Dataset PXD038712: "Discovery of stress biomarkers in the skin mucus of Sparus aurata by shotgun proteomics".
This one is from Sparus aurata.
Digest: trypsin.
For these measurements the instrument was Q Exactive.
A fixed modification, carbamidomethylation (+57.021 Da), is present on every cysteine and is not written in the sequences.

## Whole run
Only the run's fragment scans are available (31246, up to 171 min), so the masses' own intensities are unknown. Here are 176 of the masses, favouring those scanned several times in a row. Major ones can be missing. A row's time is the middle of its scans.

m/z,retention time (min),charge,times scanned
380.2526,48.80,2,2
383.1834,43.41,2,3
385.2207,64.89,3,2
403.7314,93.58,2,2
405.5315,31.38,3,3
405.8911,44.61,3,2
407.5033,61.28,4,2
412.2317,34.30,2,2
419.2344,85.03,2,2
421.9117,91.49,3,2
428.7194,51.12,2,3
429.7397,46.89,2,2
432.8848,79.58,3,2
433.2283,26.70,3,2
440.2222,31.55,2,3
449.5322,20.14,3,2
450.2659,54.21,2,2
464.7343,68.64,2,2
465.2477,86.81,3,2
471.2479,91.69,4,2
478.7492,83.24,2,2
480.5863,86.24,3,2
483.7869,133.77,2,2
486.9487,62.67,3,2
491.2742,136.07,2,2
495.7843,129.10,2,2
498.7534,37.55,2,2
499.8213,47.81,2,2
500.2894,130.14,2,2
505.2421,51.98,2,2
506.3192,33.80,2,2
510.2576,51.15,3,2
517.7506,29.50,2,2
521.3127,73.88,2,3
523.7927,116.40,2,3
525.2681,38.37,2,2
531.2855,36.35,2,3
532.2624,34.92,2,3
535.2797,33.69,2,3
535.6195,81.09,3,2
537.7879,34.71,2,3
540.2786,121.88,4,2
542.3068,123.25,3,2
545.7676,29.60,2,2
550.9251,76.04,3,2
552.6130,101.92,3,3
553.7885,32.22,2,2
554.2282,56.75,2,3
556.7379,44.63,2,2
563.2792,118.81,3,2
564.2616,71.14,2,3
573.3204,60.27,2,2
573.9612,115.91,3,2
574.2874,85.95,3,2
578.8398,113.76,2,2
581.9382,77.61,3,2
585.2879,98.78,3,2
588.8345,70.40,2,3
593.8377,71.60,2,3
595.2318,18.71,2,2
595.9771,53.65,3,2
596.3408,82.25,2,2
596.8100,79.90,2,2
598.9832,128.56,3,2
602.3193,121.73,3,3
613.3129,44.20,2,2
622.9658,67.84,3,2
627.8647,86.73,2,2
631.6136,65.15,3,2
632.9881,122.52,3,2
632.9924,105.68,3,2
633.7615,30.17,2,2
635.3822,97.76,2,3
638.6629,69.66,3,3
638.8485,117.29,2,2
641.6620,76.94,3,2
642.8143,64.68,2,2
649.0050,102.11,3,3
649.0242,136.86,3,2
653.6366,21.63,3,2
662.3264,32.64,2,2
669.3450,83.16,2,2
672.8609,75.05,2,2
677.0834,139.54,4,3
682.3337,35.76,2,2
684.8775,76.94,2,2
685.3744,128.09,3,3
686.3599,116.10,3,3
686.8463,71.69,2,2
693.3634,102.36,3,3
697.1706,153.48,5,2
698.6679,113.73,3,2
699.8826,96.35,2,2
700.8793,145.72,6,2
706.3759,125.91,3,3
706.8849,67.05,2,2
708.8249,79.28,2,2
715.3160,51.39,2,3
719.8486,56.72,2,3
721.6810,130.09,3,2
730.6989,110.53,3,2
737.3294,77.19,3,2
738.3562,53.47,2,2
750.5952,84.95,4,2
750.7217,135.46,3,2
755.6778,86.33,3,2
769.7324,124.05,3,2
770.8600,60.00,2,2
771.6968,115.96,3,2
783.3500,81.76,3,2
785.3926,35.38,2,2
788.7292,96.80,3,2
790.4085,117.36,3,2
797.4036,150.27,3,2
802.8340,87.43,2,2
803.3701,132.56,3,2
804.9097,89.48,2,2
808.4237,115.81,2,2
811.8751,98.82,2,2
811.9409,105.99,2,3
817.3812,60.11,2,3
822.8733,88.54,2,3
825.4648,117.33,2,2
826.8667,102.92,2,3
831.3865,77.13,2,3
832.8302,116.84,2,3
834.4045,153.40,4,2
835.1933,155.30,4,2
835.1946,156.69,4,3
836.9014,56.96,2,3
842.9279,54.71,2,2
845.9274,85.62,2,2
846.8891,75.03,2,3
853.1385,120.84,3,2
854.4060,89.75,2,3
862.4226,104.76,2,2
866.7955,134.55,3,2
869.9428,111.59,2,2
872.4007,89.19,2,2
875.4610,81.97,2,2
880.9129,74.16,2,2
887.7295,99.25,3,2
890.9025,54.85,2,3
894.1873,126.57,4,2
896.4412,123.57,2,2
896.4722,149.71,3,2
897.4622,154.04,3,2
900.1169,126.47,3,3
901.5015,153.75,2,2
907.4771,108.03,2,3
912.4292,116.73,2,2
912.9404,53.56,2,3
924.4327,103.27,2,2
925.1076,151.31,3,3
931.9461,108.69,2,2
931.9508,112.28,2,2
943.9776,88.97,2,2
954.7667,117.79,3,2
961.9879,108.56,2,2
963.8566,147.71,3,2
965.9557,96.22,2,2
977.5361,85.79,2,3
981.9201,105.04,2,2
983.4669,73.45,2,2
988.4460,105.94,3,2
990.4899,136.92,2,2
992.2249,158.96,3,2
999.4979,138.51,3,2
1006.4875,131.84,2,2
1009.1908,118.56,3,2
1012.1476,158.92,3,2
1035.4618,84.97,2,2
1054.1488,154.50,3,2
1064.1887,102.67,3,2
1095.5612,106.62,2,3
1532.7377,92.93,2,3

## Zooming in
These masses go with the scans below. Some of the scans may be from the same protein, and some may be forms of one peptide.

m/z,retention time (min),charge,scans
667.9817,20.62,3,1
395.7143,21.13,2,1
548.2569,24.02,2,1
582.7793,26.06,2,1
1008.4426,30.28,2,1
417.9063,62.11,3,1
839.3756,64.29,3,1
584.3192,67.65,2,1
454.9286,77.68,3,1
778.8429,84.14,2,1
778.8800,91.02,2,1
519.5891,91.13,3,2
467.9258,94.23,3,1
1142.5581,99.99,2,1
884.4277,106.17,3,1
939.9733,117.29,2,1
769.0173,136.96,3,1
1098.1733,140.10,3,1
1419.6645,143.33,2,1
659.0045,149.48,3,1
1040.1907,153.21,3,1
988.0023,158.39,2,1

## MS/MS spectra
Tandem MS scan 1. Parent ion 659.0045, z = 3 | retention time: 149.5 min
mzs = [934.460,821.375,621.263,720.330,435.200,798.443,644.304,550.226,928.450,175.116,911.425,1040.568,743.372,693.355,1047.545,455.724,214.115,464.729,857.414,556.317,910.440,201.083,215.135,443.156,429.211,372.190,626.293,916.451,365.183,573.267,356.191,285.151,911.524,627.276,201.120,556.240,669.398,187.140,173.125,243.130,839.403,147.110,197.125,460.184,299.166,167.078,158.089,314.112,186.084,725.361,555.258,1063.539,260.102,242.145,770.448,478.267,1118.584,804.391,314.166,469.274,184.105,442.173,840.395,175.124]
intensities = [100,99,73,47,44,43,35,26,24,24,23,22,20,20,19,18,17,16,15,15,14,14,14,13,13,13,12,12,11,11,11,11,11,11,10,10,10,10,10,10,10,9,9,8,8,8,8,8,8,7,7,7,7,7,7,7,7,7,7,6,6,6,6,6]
Interpreted peaks: 158.089 is y1-NH3+, 175.116 is y1+, 260.102 is b2+, 314.112 is b3-NH3+, 356.191 is internal AVNA, 435.200 is y3+, 442.173 is b4-H2O+, 443.156 is b4-NH3+, 460.184 is b4+, 550.226 is y4+, 555.258 is b5-H2O+, 556.240 is b5-NH3+, 573.267 is b5+, 621.263 is y5+, 626.293 is b6-H2O+, 627.276 is b6-NH3+, 644.304 is b6+, 693.355 is y13-NH3++, 720.330 is y6+, 725.361 is b7-H2O+, 743.372 is b7+, 821.375 is y7+, 839.403 is b8-H2O+, 840.395 is b8-NH3+, 857.414 is b8+, 910.440 is b9-H2O+, 911.425 is b9-NH3+, 916.451 is y8-H2O+, 928.450 is b9+, 934.460 is y8+, 1047.545 is y9+, 1118.584 is y10+
Proposed peptide: QMAEIAVNAILTVADMER
Certainty: almost certain, 99%
Source protein: T-complex protein 1 subunit epsilon (CCT5, A0A671XH78)

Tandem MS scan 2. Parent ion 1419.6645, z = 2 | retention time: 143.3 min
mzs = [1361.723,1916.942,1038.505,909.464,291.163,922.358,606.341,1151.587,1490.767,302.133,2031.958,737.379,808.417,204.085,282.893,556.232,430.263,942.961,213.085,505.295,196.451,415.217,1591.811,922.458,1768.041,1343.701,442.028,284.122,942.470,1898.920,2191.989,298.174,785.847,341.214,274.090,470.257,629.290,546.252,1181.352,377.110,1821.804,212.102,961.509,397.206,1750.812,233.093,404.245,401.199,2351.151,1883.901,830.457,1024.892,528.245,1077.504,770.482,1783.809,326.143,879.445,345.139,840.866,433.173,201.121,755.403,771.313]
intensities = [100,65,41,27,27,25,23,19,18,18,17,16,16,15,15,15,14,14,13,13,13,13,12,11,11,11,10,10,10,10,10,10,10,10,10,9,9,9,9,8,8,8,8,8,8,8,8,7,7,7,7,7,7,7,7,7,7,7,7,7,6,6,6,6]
Interpreted peaks: 212.102 is internal PN, 213.085 is internal DP, 233.093 is internal TM, 284.122 is internal AET-H2O, 291.163 is y3+, 302.133 is internal AET, 326.143 is internal PNN, 345.139 is internal NTE, 377.110 is internal TCD, 397.206 is b4-H2O+, 404.245 is y4+, 415.217 is b4+, 433.173 is internal AETM, 505.295 is y5+, 528.245 is b5-H2O+, 546.252 is b5+, 556.232 is internal PNNTE, 606.341 is y6+, 629.290 is b6-H2O+, 737.379 is y7+, 808.417 is y8+, 909.464 is y9+, 922.358 is b8+, 1038.505 is y10+, 1151.587 is y11+, 1343.701 is y13-H2O+, 1361.723 is y13+, 1490.767 is y14+, 1591.811 is y15+, 1898.920 is y18-H2O+, 1916.942 is y18+, 2031.958 is y19+, 2191.989 is y20+
Proposed peptide: IAETMTCDPNNTEPLIETAMTTLGSK
Certainty: almost certain, 99%
Source protein: T-complex protein 1 subunit epsilon (CCT5, A0A671XH78)

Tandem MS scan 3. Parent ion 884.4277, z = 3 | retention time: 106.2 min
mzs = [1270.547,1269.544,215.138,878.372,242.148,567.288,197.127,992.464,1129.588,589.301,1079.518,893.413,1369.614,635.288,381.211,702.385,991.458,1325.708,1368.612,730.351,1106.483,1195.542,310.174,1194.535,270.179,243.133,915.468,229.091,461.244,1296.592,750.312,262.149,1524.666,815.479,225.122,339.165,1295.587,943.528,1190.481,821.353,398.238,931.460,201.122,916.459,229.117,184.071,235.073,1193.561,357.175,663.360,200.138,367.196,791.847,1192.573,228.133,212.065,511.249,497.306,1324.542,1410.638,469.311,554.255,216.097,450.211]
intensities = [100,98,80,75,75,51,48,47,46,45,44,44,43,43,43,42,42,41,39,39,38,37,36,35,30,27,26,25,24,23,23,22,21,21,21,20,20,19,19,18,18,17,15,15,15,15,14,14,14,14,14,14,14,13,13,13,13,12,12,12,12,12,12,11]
Interpreted peaks: 201.122 is a2+, 229.117 is b2+, 262.149 is y2+, 461.244 is y4+, 589.301 is y5+, 663.360 is y12++, 702.385 is y6+, 943.528 is y8+, 1129.588 is y10+, 1324.542 is b12+, 1325.708 is y12+
Proposed peptide: VESETSTFADQEPVGEQLIQAQSR as its M+2 isotope
Certainty: highly likely, 90%
Source protein: Dystonin (DST, A0A671WQE1)

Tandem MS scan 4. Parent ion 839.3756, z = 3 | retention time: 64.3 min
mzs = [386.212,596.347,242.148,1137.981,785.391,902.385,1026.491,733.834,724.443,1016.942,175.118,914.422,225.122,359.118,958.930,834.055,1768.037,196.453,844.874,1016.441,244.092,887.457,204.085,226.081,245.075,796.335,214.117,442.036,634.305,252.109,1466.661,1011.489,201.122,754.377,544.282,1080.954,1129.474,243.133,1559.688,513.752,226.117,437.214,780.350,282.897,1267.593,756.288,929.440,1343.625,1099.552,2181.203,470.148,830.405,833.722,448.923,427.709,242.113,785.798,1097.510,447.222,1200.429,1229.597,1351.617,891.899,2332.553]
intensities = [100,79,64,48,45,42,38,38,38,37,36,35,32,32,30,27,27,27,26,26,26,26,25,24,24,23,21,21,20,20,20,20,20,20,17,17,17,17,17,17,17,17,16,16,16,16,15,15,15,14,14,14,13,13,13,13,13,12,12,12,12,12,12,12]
Interpreted peaks: 175.118 is y1+, 225.122 is b2-NH3+, 242.148 is b2+, 359.118 is internal NED, 386.212 is y3+, 596.347 is y5+, 724.443 is y6+, 780.350 is y13++, 844.874 is y14++, 902.385 is y15++, 958.930 is y16++, 1016.441 is y17++, 1016.942 is y17++ M+1, 1080.954 is y18++, 1099.552 is y9+, 1129.474 is y19-NH3++, 1137.981 is y19++, 1343.625 is y11+, 1559.688 is y13+
Proposed peptide: LQNEDLDESEDEMEDKPIPNR
Certainty: almost certain, 99%
Source protein: ArfGAP with SH3 domain, ankyrin repeat and PH domain 2b (asap2b, A0A671VZ50)

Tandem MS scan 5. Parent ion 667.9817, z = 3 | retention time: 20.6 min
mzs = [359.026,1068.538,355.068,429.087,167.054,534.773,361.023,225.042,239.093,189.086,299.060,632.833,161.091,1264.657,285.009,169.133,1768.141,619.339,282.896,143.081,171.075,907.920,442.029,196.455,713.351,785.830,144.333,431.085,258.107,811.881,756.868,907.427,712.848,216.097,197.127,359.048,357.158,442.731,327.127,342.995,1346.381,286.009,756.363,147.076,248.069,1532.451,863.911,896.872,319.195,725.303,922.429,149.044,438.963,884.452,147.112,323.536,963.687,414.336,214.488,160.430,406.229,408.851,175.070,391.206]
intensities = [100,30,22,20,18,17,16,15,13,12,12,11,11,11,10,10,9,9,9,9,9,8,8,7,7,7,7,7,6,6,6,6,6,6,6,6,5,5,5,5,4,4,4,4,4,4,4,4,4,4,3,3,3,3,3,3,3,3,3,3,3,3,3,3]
Interpreted peaks: 147.112 is y1+, 161.091 is a2+, 171.075 is b2-H2O+, 189.086 is b2+, 258.107 is b3-H2O+, 319.195 is y3+, 357.158 is internal CPV, 406.229 is y4+, 442.731 is y9++, 534.773 is y11++, 619.339 is y7+, 632.833 is y13++, 712.848 is y14++, 713.351 is y14++ M+1, 756.363 is y15++, 756.868 is y15++ M+1, 811.881 is y16-NH3++, 863.911 is y17++, 884.452 is y9+, 907.427 is y18++, 1068.538 is y11+, 1264.657 is y13+
Proposed peptide: STSSQSCPVPSHQAAASTAK
Certainty: almost certain, 99%
Source protein: Dystonin (DST, A0A671WQE1)

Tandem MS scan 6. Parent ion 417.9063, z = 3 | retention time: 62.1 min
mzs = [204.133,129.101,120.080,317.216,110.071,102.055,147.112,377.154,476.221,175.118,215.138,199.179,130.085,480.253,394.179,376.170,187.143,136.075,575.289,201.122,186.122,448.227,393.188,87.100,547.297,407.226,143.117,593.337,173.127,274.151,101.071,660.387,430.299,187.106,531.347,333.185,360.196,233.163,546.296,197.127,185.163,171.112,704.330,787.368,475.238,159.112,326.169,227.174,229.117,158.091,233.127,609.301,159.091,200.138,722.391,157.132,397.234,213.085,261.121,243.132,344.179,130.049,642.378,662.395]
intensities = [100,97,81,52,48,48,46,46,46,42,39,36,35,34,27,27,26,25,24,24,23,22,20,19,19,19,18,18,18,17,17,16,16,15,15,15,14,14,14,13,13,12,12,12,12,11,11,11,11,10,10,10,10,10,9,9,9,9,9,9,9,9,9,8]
Interpreted peaks: 101.071 is a1+, 102.055 is imm E, 110.071 is imm H, 129.101 is y1-H2O+, 130.085 is y1-NH3+, 147.112 is y1+, 159.112 is y3++, 186.122 is y2-H2O+, 187.106 is y2-NH3+, 204.133 is y2+, 317.216 is y3+, 326.169 is internal ETL-H2O, 344.179 is internal ETL, 376.170 is b3-H2O+, 377.154 is b3-NH3+, 394.179 is b3+, 430.299 is y4+, 475.238 is b4-H2O+, 476.221 is b4-NH3+, 531.347 is y5+, 575.289 is b5-NH3+, 642.378 is y6-H2O+, 660.387 is y6+, 704.330 is b6-NH3+
Proposed peptide: QQHVVETLIGK
Certainty: almost certain, 99%
Source protein: T-complex protein 1 subunit epsilon (CCT5, A0A671XH78)

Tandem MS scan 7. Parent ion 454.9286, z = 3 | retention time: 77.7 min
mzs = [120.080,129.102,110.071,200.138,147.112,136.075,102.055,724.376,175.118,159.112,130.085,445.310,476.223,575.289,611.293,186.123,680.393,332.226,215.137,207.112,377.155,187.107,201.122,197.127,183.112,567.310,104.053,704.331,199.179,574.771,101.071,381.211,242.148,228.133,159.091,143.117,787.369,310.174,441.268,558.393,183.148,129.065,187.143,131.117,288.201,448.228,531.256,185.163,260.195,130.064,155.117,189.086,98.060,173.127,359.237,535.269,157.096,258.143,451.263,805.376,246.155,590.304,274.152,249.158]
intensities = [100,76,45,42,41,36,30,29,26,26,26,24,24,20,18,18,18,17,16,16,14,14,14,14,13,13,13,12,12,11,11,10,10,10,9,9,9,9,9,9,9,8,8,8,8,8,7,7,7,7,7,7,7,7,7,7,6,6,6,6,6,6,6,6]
Interpreted peaks: 101.071 is imm Q, 102.055 is imm E, 110.071 is imm H, 129.102 is y1-H2O+, 130.085 is y1-NH3+, 147.112 is y1+, 332.226 is y3+, 377.155 is b3+, 445.310 is y4+, 448.228 is a4+, 476.223 is b4+, 558.393 is y5+, 575.289 is b5+, 704.331 is b6+, 787.369 is b7-H2O+, 805.376 is b7+
Proposed peptide: (-17.03)-QQHVVETLIGKK
Certainty: almost certain, 99%
Source protein: T-complex protein 1 subunit epsilon (CCT5, A0A671XH78)

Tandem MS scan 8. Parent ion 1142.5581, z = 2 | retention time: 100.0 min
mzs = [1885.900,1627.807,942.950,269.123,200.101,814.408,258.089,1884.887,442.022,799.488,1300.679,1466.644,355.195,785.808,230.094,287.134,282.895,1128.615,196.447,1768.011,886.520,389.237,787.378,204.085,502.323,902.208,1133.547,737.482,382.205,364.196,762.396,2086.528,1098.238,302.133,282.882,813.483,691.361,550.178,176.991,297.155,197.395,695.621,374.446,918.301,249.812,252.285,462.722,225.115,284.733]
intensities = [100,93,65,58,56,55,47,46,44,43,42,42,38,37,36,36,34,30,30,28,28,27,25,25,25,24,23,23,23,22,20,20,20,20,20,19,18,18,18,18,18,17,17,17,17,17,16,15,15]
Interpreted peaks: 200.101 is b2+, 230.094 is internal PC-CO, 258.089 is internal PC, 269.123 is b3-H2O+, 287.134 is b3+, 382.205 is b4-H2O+, 389.237 is y3+, 502.323 is y4+, 799.488 is y7+, 814.408 is y15++, 886.520 is y8+, 942.950 is y17++, 1128.615 is y10+, 1133.547 is precursor-H2O++, 1300.679 is y12+, 1627.807 is y15+, 1884.887 is y17+, 1885.900 is y17+ M+1
Proposed peptide: QASLPCPTEGDQNSPSLLLEK
Certainty: almost certain, 99%
Source protein: SKI3 subunit of superkiller complex (SKIC3, A0A671Y6Z5)

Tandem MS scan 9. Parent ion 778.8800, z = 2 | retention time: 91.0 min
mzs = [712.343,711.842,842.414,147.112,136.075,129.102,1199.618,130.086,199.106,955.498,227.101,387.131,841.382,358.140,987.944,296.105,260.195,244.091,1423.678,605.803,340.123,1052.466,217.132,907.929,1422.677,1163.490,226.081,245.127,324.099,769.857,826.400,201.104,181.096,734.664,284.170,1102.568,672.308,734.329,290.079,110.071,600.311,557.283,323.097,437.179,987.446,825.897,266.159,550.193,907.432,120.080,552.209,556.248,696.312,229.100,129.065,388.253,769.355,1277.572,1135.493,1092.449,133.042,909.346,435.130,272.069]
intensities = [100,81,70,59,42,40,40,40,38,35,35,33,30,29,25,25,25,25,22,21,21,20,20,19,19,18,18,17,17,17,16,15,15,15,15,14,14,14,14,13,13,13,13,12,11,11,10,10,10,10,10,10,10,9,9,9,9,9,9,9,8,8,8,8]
Interpreted peaks: 110.071 is imm H, 120.080 is imm F, 129.102 is y1-H2O+, 130.086 is y1-NH3+, 133.042 is imm C(cam), 147.112 is y1+, 226.081 is b2-H2O+, 244.091 is b2+, 266.159 is y2-H2O+, 284.170 is y2+, 340.123 is b3-H2O+, 437.179 is b4-H2O+, 557.283 is y4+, 600.311 is y10++, 672.308 is y5+, 842.414 is y7+, 955.498 is y8+, 1102.568 is y9+, 1199.618 is y10+
Proposed peptide: ENNPFLGIDCLHK
Certainty: almost certain, 99%
Source protein: T-complex protein 1 subunit epsilon (CCT5, A0A671XH78)
Another precursor seems to contribute: MPECYLDPDTERDASYGALK (3+), giving 229.100 is b2+, 260.195 is y2+, 358.140 is b3+, 388.253 is y4+, 909.346 is b7+, 1422.677 is y13+

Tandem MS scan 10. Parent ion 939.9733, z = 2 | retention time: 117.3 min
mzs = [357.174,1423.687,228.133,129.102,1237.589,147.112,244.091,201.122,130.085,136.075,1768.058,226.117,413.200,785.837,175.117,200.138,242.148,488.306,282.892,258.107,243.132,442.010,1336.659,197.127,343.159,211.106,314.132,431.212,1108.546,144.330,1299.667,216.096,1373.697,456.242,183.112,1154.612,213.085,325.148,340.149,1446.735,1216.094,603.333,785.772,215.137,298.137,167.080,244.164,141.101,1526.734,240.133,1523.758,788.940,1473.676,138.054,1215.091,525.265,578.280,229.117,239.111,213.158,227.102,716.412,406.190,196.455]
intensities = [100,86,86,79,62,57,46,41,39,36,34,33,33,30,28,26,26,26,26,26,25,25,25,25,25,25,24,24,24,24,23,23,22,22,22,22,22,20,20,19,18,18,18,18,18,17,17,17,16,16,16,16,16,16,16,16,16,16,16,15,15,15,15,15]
Interpreted peaks: 129.102 is y1-H2O+, 130.085 is y1-NH3+, 136.075 is imm Y, 147.112 is y1+, 200.138 is a2+, 211.106 is b2-NH3+, 228.133 is b2+, 325.148 is internal NEV-H2O, 340.149 is b3-NH3+, 343.159 is internal NEV, 357.174 is b3+, 456.242 is b4+, 488.306 is y4+, 525.265 is b5-H2O+, 603.333 is y5+, 716.412 is y6+, 1108.546 is y9+, 1237.589 is y10+, 1336.659 is y11+, 1423.687 is y12+, 1473.676 is b13-NH3+
Proposed peptide: LNEVSVEDYNIDVLEK
Certainty: almost certain, 99%
Source protein: Dystonin (DST, A0A671WQE1)

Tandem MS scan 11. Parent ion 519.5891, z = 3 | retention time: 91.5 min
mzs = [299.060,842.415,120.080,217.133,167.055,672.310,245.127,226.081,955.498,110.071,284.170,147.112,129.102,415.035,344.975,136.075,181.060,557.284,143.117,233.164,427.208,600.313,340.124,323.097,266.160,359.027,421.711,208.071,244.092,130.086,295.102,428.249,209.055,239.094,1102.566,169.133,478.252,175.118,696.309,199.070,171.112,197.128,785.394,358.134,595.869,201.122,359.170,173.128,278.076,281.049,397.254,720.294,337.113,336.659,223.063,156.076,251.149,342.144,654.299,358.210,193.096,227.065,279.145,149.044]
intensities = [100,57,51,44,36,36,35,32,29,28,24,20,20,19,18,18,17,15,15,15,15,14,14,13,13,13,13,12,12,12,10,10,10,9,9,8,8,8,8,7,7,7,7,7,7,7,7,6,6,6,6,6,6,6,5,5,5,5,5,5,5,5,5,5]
Same neutral mass as scan 9, at another charge and at about the same time. Recurring here: scan 9's y1+, y2+, y4+, y5+, y7+, y8+, y9+ and y10++.
Interpreted peaks: 110.071 is imm H, 120.080 is imm F, 129.102 is y1-H2O+, 130.086 is y1-NH3+, 143.117 is internal LG-CO, 147.112 is y1+, 171.112 is internal LG, 217.133 is internal PF-CO, 226.081 is b2-H2O+, 227.065 is b2-NH3+, 244.092 is b2+, 245.127 is internal PF, 251.149 is internal LH, 266.160 is y2-H2O+, 279.145 is y4++, 284.170 is y2+, 336.659 is y5++, 340.124 is b3-H2O+, 358.134 is b3+, 358.210 is internal PFL, 359.170 is internal NPF, 397.254 is y3+, 421.711 is y7++, 478.252 is y8++, 557.284 is y4+, 600.313 is y10++, 654.299 is y5-H2O+, 672.310 is y5+, 785.394 is y6+, 842.415 is y7+, 955.498 is y8+, 1102.566 is y9+
Proposed peptide: ENNPFLGIDCLHK
Certainty: almost certain, 99%
Source protein: T-complex protein 1 subunit epsilon (CCT5, A0A671XH78)

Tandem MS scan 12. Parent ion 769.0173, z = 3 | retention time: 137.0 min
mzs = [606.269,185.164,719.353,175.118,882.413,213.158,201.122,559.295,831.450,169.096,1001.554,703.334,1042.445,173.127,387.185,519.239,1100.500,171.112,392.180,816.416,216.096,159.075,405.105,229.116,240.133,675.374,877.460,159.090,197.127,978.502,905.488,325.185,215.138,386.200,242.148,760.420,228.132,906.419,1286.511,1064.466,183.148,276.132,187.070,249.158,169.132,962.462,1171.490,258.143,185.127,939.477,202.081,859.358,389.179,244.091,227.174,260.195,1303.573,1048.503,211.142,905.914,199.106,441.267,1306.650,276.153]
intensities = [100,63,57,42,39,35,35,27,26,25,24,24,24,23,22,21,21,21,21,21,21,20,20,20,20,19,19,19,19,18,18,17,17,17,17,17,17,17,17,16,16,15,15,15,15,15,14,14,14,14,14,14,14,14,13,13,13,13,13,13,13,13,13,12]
Interpreted peaks: 185.164 is a2+, 213.158 is b2+, 258.143 is y2-H2O+, 276.153 is y2+, 386.200 is y3-H2O+, 387.185 is y3-NH3+, 392.180 is internal LDY, 405.105 is internal CDE, 441.267 is b4+, 519.239 is y4+, 606.269 is y5+, 719.353 is y6+, 882.413 is y7+, 1042.445 is y8+, 1171.490 is y9+, 1286.511 is y10+
Proposed peptide: LVLDYLAACDECYISDQEK
Certainty: almost certain, 99%
Source protein: Glycine--tRNA ligase (GARS1, A0A671WF47)

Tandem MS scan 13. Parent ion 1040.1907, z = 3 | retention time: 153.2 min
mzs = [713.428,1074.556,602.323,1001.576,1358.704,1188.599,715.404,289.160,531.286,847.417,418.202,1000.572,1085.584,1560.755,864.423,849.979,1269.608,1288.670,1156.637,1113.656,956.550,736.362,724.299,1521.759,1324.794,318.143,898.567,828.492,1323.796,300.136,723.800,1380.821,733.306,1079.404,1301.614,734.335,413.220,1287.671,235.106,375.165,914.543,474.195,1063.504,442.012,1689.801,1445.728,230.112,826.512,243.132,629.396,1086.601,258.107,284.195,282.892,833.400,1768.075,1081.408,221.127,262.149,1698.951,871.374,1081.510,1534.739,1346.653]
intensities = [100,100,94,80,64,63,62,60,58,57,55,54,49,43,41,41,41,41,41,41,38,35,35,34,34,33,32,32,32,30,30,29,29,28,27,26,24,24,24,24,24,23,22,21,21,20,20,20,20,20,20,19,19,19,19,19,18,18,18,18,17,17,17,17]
Interpreted peaks: 235.106 is b2+, 258.107 is internal ADA, 300.136 is internal PMA, 413.220 is internal IPMA, 474.195 is b5-H2O+, 734.335 is b7+, 736.362 is y6+, 833.400 is b8+, 864.423 is y7+, 1074.556 is y9+, 1188.599 is y10+, 1358.704 is b13+, 1445.728 is y13+, 1560.755 is y14+, 1689.801 is y15+
Proposed peptide: SFADALEVIPMALAEN(+0.98)SGLNPIQTMTEVR
Certainty: more likely than not, 75%
Alternatives: SFADALEVIPMALAENSGLNPIQTMTEVR as its M+1 isotope (less likely, 15%)
The 1 Da shift has two readings: isotope or deamidation.
Source protein: T-complex protein 1 subunit epsilon (CCT5, A0A671XH78)

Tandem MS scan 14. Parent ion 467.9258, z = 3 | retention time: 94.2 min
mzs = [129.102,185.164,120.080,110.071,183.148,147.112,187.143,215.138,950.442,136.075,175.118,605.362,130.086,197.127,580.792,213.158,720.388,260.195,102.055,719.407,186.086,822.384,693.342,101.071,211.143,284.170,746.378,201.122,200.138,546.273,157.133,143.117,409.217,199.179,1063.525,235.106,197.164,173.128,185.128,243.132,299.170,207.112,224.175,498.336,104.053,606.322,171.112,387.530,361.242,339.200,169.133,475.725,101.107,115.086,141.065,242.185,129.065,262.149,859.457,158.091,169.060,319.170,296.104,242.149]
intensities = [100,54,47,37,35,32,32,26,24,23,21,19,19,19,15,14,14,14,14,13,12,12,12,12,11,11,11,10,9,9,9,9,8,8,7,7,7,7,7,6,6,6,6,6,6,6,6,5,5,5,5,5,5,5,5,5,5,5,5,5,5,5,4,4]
Interpreted peaks: 101.071 is imm Q, 101.107 is a1+, 102.055 is imm E, 110.071 is imm H, 120.080 is imm F, 158.091 is y1-NH3+, 175.118 is y1+, 224.175 is b2-H2O+, 242.185 is b2+, 262.149 is y2+, 339.200 is internal PIQ, 387.530 is y9+++, 409.217 is y3+, 475.725 is y7++, 546.273 is y4+, 580.792 is y9++, 693.342 is y5+, 822.384 is y6+, 950.442 is y7+, 1063.525 is y8+
Proposed peptide: KLPIQEFHFSR
Certainty: almost certain, 99%
Source protein: Flap endonuclease 1 (FEN1, A0A671UJQ2)

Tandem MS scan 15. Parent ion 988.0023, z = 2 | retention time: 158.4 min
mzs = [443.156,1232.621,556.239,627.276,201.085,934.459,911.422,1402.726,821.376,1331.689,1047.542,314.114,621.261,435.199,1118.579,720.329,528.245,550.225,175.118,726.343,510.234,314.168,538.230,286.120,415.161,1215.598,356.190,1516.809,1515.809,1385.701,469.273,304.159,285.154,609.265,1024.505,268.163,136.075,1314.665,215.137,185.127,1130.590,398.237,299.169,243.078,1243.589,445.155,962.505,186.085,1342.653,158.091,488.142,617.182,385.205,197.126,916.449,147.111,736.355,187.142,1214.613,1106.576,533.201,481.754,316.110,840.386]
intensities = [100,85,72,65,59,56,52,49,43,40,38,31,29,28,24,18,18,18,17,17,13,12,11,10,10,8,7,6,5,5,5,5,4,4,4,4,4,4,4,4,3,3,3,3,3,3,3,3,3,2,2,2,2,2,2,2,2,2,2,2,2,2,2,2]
Same neutral mass as scan 1, in a different charge state, but 9 min later. Recurring here: that scan's y3+, y4+, y5+, y6+, y7+, y8+, y9+ and y10+.
Interpreted peaks: 158.091 is y1-NH3+, 175.118 is y1+, 185.127 is internal IA, 186.085 is internal NA, 187.142 is internal LT-CO, 197.126 is internal LT-H2O, 201.085 is internal AE, 215.137 is internal LT, 243.078 is b2-NH3+, 285.154 is internal AVN, 299.169 is internal NAI, 304.159 is y2+, 314.114 is b3-NH3+, 314.168 is internal AEI, 356.190 is internal AVNA, 385.205 is internal AEIA, 398.237 is internal IAVN, 435.199 is y3+, 443.156 is b4-NH3+, 533.201 is y4-NH3+, 550.225 is y4+, 556.239 is b5-NH3+, 621.261 is y5+, 627.276 is b6-NH3+, 720.329 is y6+, 726.343 is b7-NH3+, 821.376 is y7+, 840.386 is b8-NH3+, 911.422 is b9-NH3+, 916.449 is y8-H2O+, 934.459 is y8+, 1024.505 is b10-NH3+, 1047.542 is y9+, 1118.579 is y10+, 1214.613 is y11-H2O+, 1215.598 is y11-NH3+, 1232.621 is y11+, 1314.665 is y12-NH3+, 1331.689 is y12+, 1385.701 is y13-NH3+, 1402.726 is y13+, 1515.809 is y14+, 1516.809 is y14+ M+1
Proposed peptide: QMAEIAVNAILTVADMER
Certainty: almost certain, 99%
Source protein: T-complex protein 1 subunit epsilon (CCT5, A0A671XH78)

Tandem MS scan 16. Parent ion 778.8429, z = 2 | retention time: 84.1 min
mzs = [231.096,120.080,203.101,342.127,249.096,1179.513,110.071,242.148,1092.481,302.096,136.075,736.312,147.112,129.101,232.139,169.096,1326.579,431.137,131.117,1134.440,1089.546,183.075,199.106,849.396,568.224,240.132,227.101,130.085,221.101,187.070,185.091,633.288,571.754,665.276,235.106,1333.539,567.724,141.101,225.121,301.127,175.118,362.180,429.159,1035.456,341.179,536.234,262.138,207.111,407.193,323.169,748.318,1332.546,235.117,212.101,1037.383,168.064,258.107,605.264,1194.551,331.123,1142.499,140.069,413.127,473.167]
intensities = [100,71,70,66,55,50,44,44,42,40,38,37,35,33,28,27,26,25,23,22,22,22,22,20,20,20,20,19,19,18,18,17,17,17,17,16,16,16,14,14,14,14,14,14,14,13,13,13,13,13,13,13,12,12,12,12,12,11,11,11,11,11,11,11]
Interpreted peaks: 120.080 is imm F, 129.101 is y1-H2O+, 130.085 is y1-NH3+, 147.112 is y1+, 203.101 is a2+, 231.096 is b2+, 331.123 is internal SGGE, 407.193 is y3+, 536.234 is y4+, 665.276 is y5+, 736.312 is y6+, 849.396 is y7+, 1035.456 is y9+, 1092.481 is y10+, 1179.513 is y11+, 1326.579 is y12+
Proposed peptide: TEFSGGEIAEEMEK
Certainty: almost certain, 99%
Source protein: ArfGAP with SH3 domain, ankyrin repeat and PH domain 2b (asap2b, A0A671VZ50)

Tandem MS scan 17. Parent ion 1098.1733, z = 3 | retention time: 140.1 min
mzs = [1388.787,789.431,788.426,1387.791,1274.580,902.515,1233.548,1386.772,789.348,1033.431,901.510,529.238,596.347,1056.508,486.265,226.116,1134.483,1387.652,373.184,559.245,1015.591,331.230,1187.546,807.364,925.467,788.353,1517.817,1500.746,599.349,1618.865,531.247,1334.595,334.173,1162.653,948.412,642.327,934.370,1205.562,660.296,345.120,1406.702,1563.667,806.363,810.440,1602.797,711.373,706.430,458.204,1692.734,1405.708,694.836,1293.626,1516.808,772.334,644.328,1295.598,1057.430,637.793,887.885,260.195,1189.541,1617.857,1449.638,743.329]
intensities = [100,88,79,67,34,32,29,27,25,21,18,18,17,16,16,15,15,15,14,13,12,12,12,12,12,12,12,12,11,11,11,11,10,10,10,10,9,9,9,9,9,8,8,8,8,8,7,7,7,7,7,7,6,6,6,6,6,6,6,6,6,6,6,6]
Interpreted peaks: 331.230 is y3+, 596.347 is y5+, 637.793 is y11++, 711.373 is y6+, 810.440 is y7+, 887.885 is b17-H2O++, 925.467 is y8+, 934.370 is b8+, 1033.431 is b9+, 1056.508 is y9+, 1134.483 is b10+, 1187.546 is y10+, 1205.562 is a11+, 1233.548 is b11+, 1274.580 is y11+, 1334.595 is b12+, 1387.652 is y12+, 1500.746 is y13+, 1563.667 is b14+
Proposed peptide: MMVDRDGEVTVTNDGATILSMMDVDHQIAK
Certainty: highly likely, 90%
Source protein: T-complex protein 1 subunit epsilon (CCT5, A0A671XH78)
Another precursor seems to contribute: LGYAGNTEPQFIIPSCIAIK (2+), giving 260.195 is y2+, 334.173 is b3+, 788.426 is y7+, 806.363 is b8+, 901.510 is y8+, 1386.772 is y12+

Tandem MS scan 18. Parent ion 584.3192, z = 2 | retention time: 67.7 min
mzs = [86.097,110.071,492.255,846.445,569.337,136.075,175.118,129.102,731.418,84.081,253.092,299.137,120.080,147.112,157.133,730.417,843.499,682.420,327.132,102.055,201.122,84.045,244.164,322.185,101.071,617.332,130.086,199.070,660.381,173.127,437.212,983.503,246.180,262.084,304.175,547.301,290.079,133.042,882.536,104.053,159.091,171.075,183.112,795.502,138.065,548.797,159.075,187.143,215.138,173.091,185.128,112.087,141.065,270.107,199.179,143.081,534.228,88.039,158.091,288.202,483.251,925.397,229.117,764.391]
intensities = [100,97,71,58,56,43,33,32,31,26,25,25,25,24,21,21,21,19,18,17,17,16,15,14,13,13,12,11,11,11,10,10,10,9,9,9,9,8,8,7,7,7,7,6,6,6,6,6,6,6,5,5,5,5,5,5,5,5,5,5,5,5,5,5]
Interpreted peaks: 86.097 is imm L/I, 88.039 is imm D, 110.071 is imm H, 112.087 is imm R-NH3, 133.042 is imm C(cam), 157.133 is a2+, 158.091 is y1-NH3+, 175.118 is y1+, 185.128 is b2+, 253.092 is internal HD, 288.202 is y2+, 304.175 is b3-H2O+, 322.185 is b3+, 437.212 is b4+, 483.251 is y8-H2O++, 492.255 is y8++, 547.301 is y4+, 548.797 is y9++, 660.381 is y5+, 731.418 is y6+, 846.445 is y7+, 983.503 is y8+
Proposed peptide: ALHDALCVIR
Certainty: almost certain, 99%
Source protein: T-complex protein 1 subunit epsilon (CCT5, A0A671XH78)

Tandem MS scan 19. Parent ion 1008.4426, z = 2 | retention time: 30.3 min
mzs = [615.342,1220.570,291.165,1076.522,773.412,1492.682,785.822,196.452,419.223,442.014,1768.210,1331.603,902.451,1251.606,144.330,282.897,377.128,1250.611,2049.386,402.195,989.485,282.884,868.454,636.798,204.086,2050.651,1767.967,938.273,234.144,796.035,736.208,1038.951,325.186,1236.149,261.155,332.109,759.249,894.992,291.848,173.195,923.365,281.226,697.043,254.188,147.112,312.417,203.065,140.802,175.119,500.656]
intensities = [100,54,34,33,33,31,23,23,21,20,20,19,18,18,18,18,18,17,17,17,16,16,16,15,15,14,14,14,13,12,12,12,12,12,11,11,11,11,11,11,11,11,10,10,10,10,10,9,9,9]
Interpreted peaks: 147.112 is y1+, 203.065 is internal SD, 234.144 is y2+, 291.165 is y3+, 325.186 is internal PVQ, 377.128 is b4+, 402.195 is y4-NH3+, 419.223 is y4+, 615.342 is y6+, 773.412 is y8+, 902.451 is y9+, 989.485 is y10+, 1076.522 is y11+, 1220.570 is y13+, 1331.603 is y14-NH3+, 1492.682 is y16+
Proposed peptide: SSDSFGSQGSSSEGTPVQGSK
Certainty: almost certain, 99%
Source protein: Dystonin (DST, A0A671WQE1)

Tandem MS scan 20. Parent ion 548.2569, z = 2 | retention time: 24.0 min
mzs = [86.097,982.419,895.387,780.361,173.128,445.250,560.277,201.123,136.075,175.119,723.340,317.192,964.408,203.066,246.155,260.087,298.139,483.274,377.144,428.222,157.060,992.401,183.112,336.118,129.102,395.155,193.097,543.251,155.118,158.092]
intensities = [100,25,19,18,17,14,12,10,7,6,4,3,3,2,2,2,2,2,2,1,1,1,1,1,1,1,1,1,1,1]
Interpreted peaks: 86.097 is imm L/I, 136.075 is imm Y, 158.092 is y1-NH3+, 173.128 is a2+, 175.119 is y1+, 183.112 is b2-H2O+, 201.123 is b2+, 203.066 is internal SD, 246.155 is y2+, 260.087 is internal SDG, 298.139 is b3-H2O+, 317.192 is y3+, 336.118 is internal DGY, 428.222 is y4-NH3+, 445.250 is y4+, 543.251 is y5-NH3+, 560.277 is y5+, 723.340 is y6+, 780.361 is y7+, 895.387 is y8+, 964.408 is y9-H2O+, 982.419 is y9+
Proposed peptide: ISDGYDQAAR
Certainty: almost certain, 99%
Source protein: T-complex protein 1 subunit epsilon (CCT5, A0A671XH78)

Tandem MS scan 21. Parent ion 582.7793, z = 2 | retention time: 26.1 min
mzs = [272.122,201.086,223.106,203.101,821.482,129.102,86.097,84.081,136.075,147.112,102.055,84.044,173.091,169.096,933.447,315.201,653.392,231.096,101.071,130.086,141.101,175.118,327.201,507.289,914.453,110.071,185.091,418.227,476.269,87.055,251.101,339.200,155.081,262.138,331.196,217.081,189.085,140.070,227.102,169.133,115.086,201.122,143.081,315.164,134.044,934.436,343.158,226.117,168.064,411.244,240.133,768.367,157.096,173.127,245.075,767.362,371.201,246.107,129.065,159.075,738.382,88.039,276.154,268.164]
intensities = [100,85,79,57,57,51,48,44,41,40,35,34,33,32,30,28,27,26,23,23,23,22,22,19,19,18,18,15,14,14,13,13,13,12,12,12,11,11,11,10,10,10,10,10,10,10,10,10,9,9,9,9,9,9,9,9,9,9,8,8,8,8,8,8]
Interpreted peaks: 84.044 is imm E-H2O, 84.081 is imm K-NH3, 86.097 is imm L/I, 88.039 is imm D, 102.055 is imm E, 110.071 is imm H, 129.102 is y1-H2O+, 130.086 is y1-NH3+, 136.075 is imm Y, 147.112 is y1+, 223.106 is a2+, 251.101 is b2+, 371.201 is y3+, 914.453 is y8+
Proposed peptide: SYSEDVISHK
Certainty: highly likely, 90%
Source protein: Dystonin (DST, A0A671WQE1)

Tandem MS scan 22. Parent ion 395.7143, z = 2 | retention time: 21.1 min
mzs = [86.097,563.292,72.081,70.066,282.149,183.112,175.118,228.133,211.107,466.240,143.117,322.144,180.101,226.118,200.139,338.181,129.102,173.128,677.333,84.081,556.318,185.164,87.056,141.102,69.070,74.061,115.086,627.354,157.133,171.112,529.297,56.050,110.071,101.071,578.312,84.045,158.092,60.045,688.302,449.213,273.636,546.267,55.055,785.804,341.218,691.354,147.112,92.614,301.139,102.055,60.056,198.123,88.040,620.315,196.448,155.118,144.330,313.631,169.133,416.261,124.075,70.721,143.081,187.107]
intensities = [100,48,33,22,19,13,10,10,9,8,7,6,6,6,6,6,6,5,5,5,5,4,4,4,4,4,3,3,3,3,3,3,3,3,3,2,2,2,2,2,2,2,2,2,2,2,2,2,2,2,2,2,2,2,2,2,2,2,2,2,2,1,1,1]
Interpreted peaks: 72.081 is imm V, 84.045 is imm Q-NH3, 86.097 is imm L/I, 101.071 is imm Q, 143.117 is a2+, 158.092 is y1-NH3+, 171.112 is b2+, 175.118 is y1+, 200.139 is a3+, 228.133 is b3+, 273.636 is y4-NH3++, 282.149 is y4++, 416.261 is y3+, 546.267 is y4-NH3+, 556.318 is y5-CH4SO+, 563.292 is y4+, 620.315 is y5+, 627.354 is y6-CH4SO+, 691.354 is y6+
Proposed peptide: VAGM(+15.99)LQR
Certainty: highly likely, 90%
Source protein: Exocyst complex component 3 (EXOC3, A0A671VMQ6)

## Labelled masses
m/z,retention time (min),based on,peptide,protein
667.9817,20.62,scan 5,STSSQSCPVPSHQAAASTAK,DST
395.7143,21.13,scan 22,VAGM(+15.99)LQR,EXOC3
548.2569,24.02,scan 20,ISDGYDQAAR,CCT5
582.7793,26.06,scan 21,SYSEDVISHK,DST
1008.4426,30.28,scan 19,SSDSFGSQGSSSEGTPVQGSK,DST
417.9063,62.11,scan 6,QQHVVETLIGK,CCT5
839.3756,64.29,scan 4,LQNEDLDESEDEMEDKPIPNR,asap2b
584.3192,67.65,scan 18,ALHDALCVIR,CCT5
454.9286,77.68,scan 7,(-17.03)-QQHVVETLIGKK,CCT5
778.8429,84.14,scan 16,TEFSGGEIAEEMEK,asap2b
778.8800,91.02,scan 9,ENNPFLGIDCLHK,CCT5
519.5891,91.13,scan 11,ENNPFLGIDCLHK,CCT5
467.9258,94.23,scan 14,KLPIQEFHFSR,FEN1
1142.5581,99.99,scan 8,QASLPCPTEGDQNSPSLLLEK,SKIC3
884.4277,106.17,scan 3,VESETSTFADQEPVGEQLIQAQSR as its M+2 isotope,DST
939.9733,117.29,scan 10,LNEVSVEDYNIDVLEK,DST
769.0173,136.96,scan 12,LVLDYLAACDECYISDQEK,GARS1
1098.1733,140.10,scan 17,MMVDRDGEVTVTNDGATILSMMDVDHQIAK,CCT5
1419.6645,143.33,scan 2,IAETMTCDPNNTEPLIETAMTTLGSK,CCT5
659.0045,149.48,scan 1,QMAEIAVNAILTVADMER,CCT5
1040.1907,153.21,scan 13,SFADALEVIPMALAEN(+0.98)SGLNPIQTMTEVR (uncertain),CCT5
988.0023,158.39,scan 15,QMAEIAVNAILTVADMER,CCT5

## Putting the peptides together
- Scans 1, 2, 6, 7, 9, 11, 13, 15, 17, 18 and 20: 9 peptides of T-complex protein 1 subunit epsilon (CCT5, A0A671XH78). These scans cover residues 60-89, 133-142, 151-176, 184-201, 401-410, 450-478, 484-496 and 503-514 of its 541 residues.
- Scans 3, 5, 10, 19 and 21: 5 peptides of Dystonin (DST, A0A671WQE1). These scans cover residues 2716-2725, 4319-4334, 4424-4447, 6104-6123 and 6148-6168 of its 6286 residues.
- Scans 4 and 16: 2 peptides of ArfGAP with SH3 domain, ankyrin repeat and PH domain 2b (asap2b, A0A671VZ50). These scans cover residues 176-189 and 693-713 of its 1019 residues.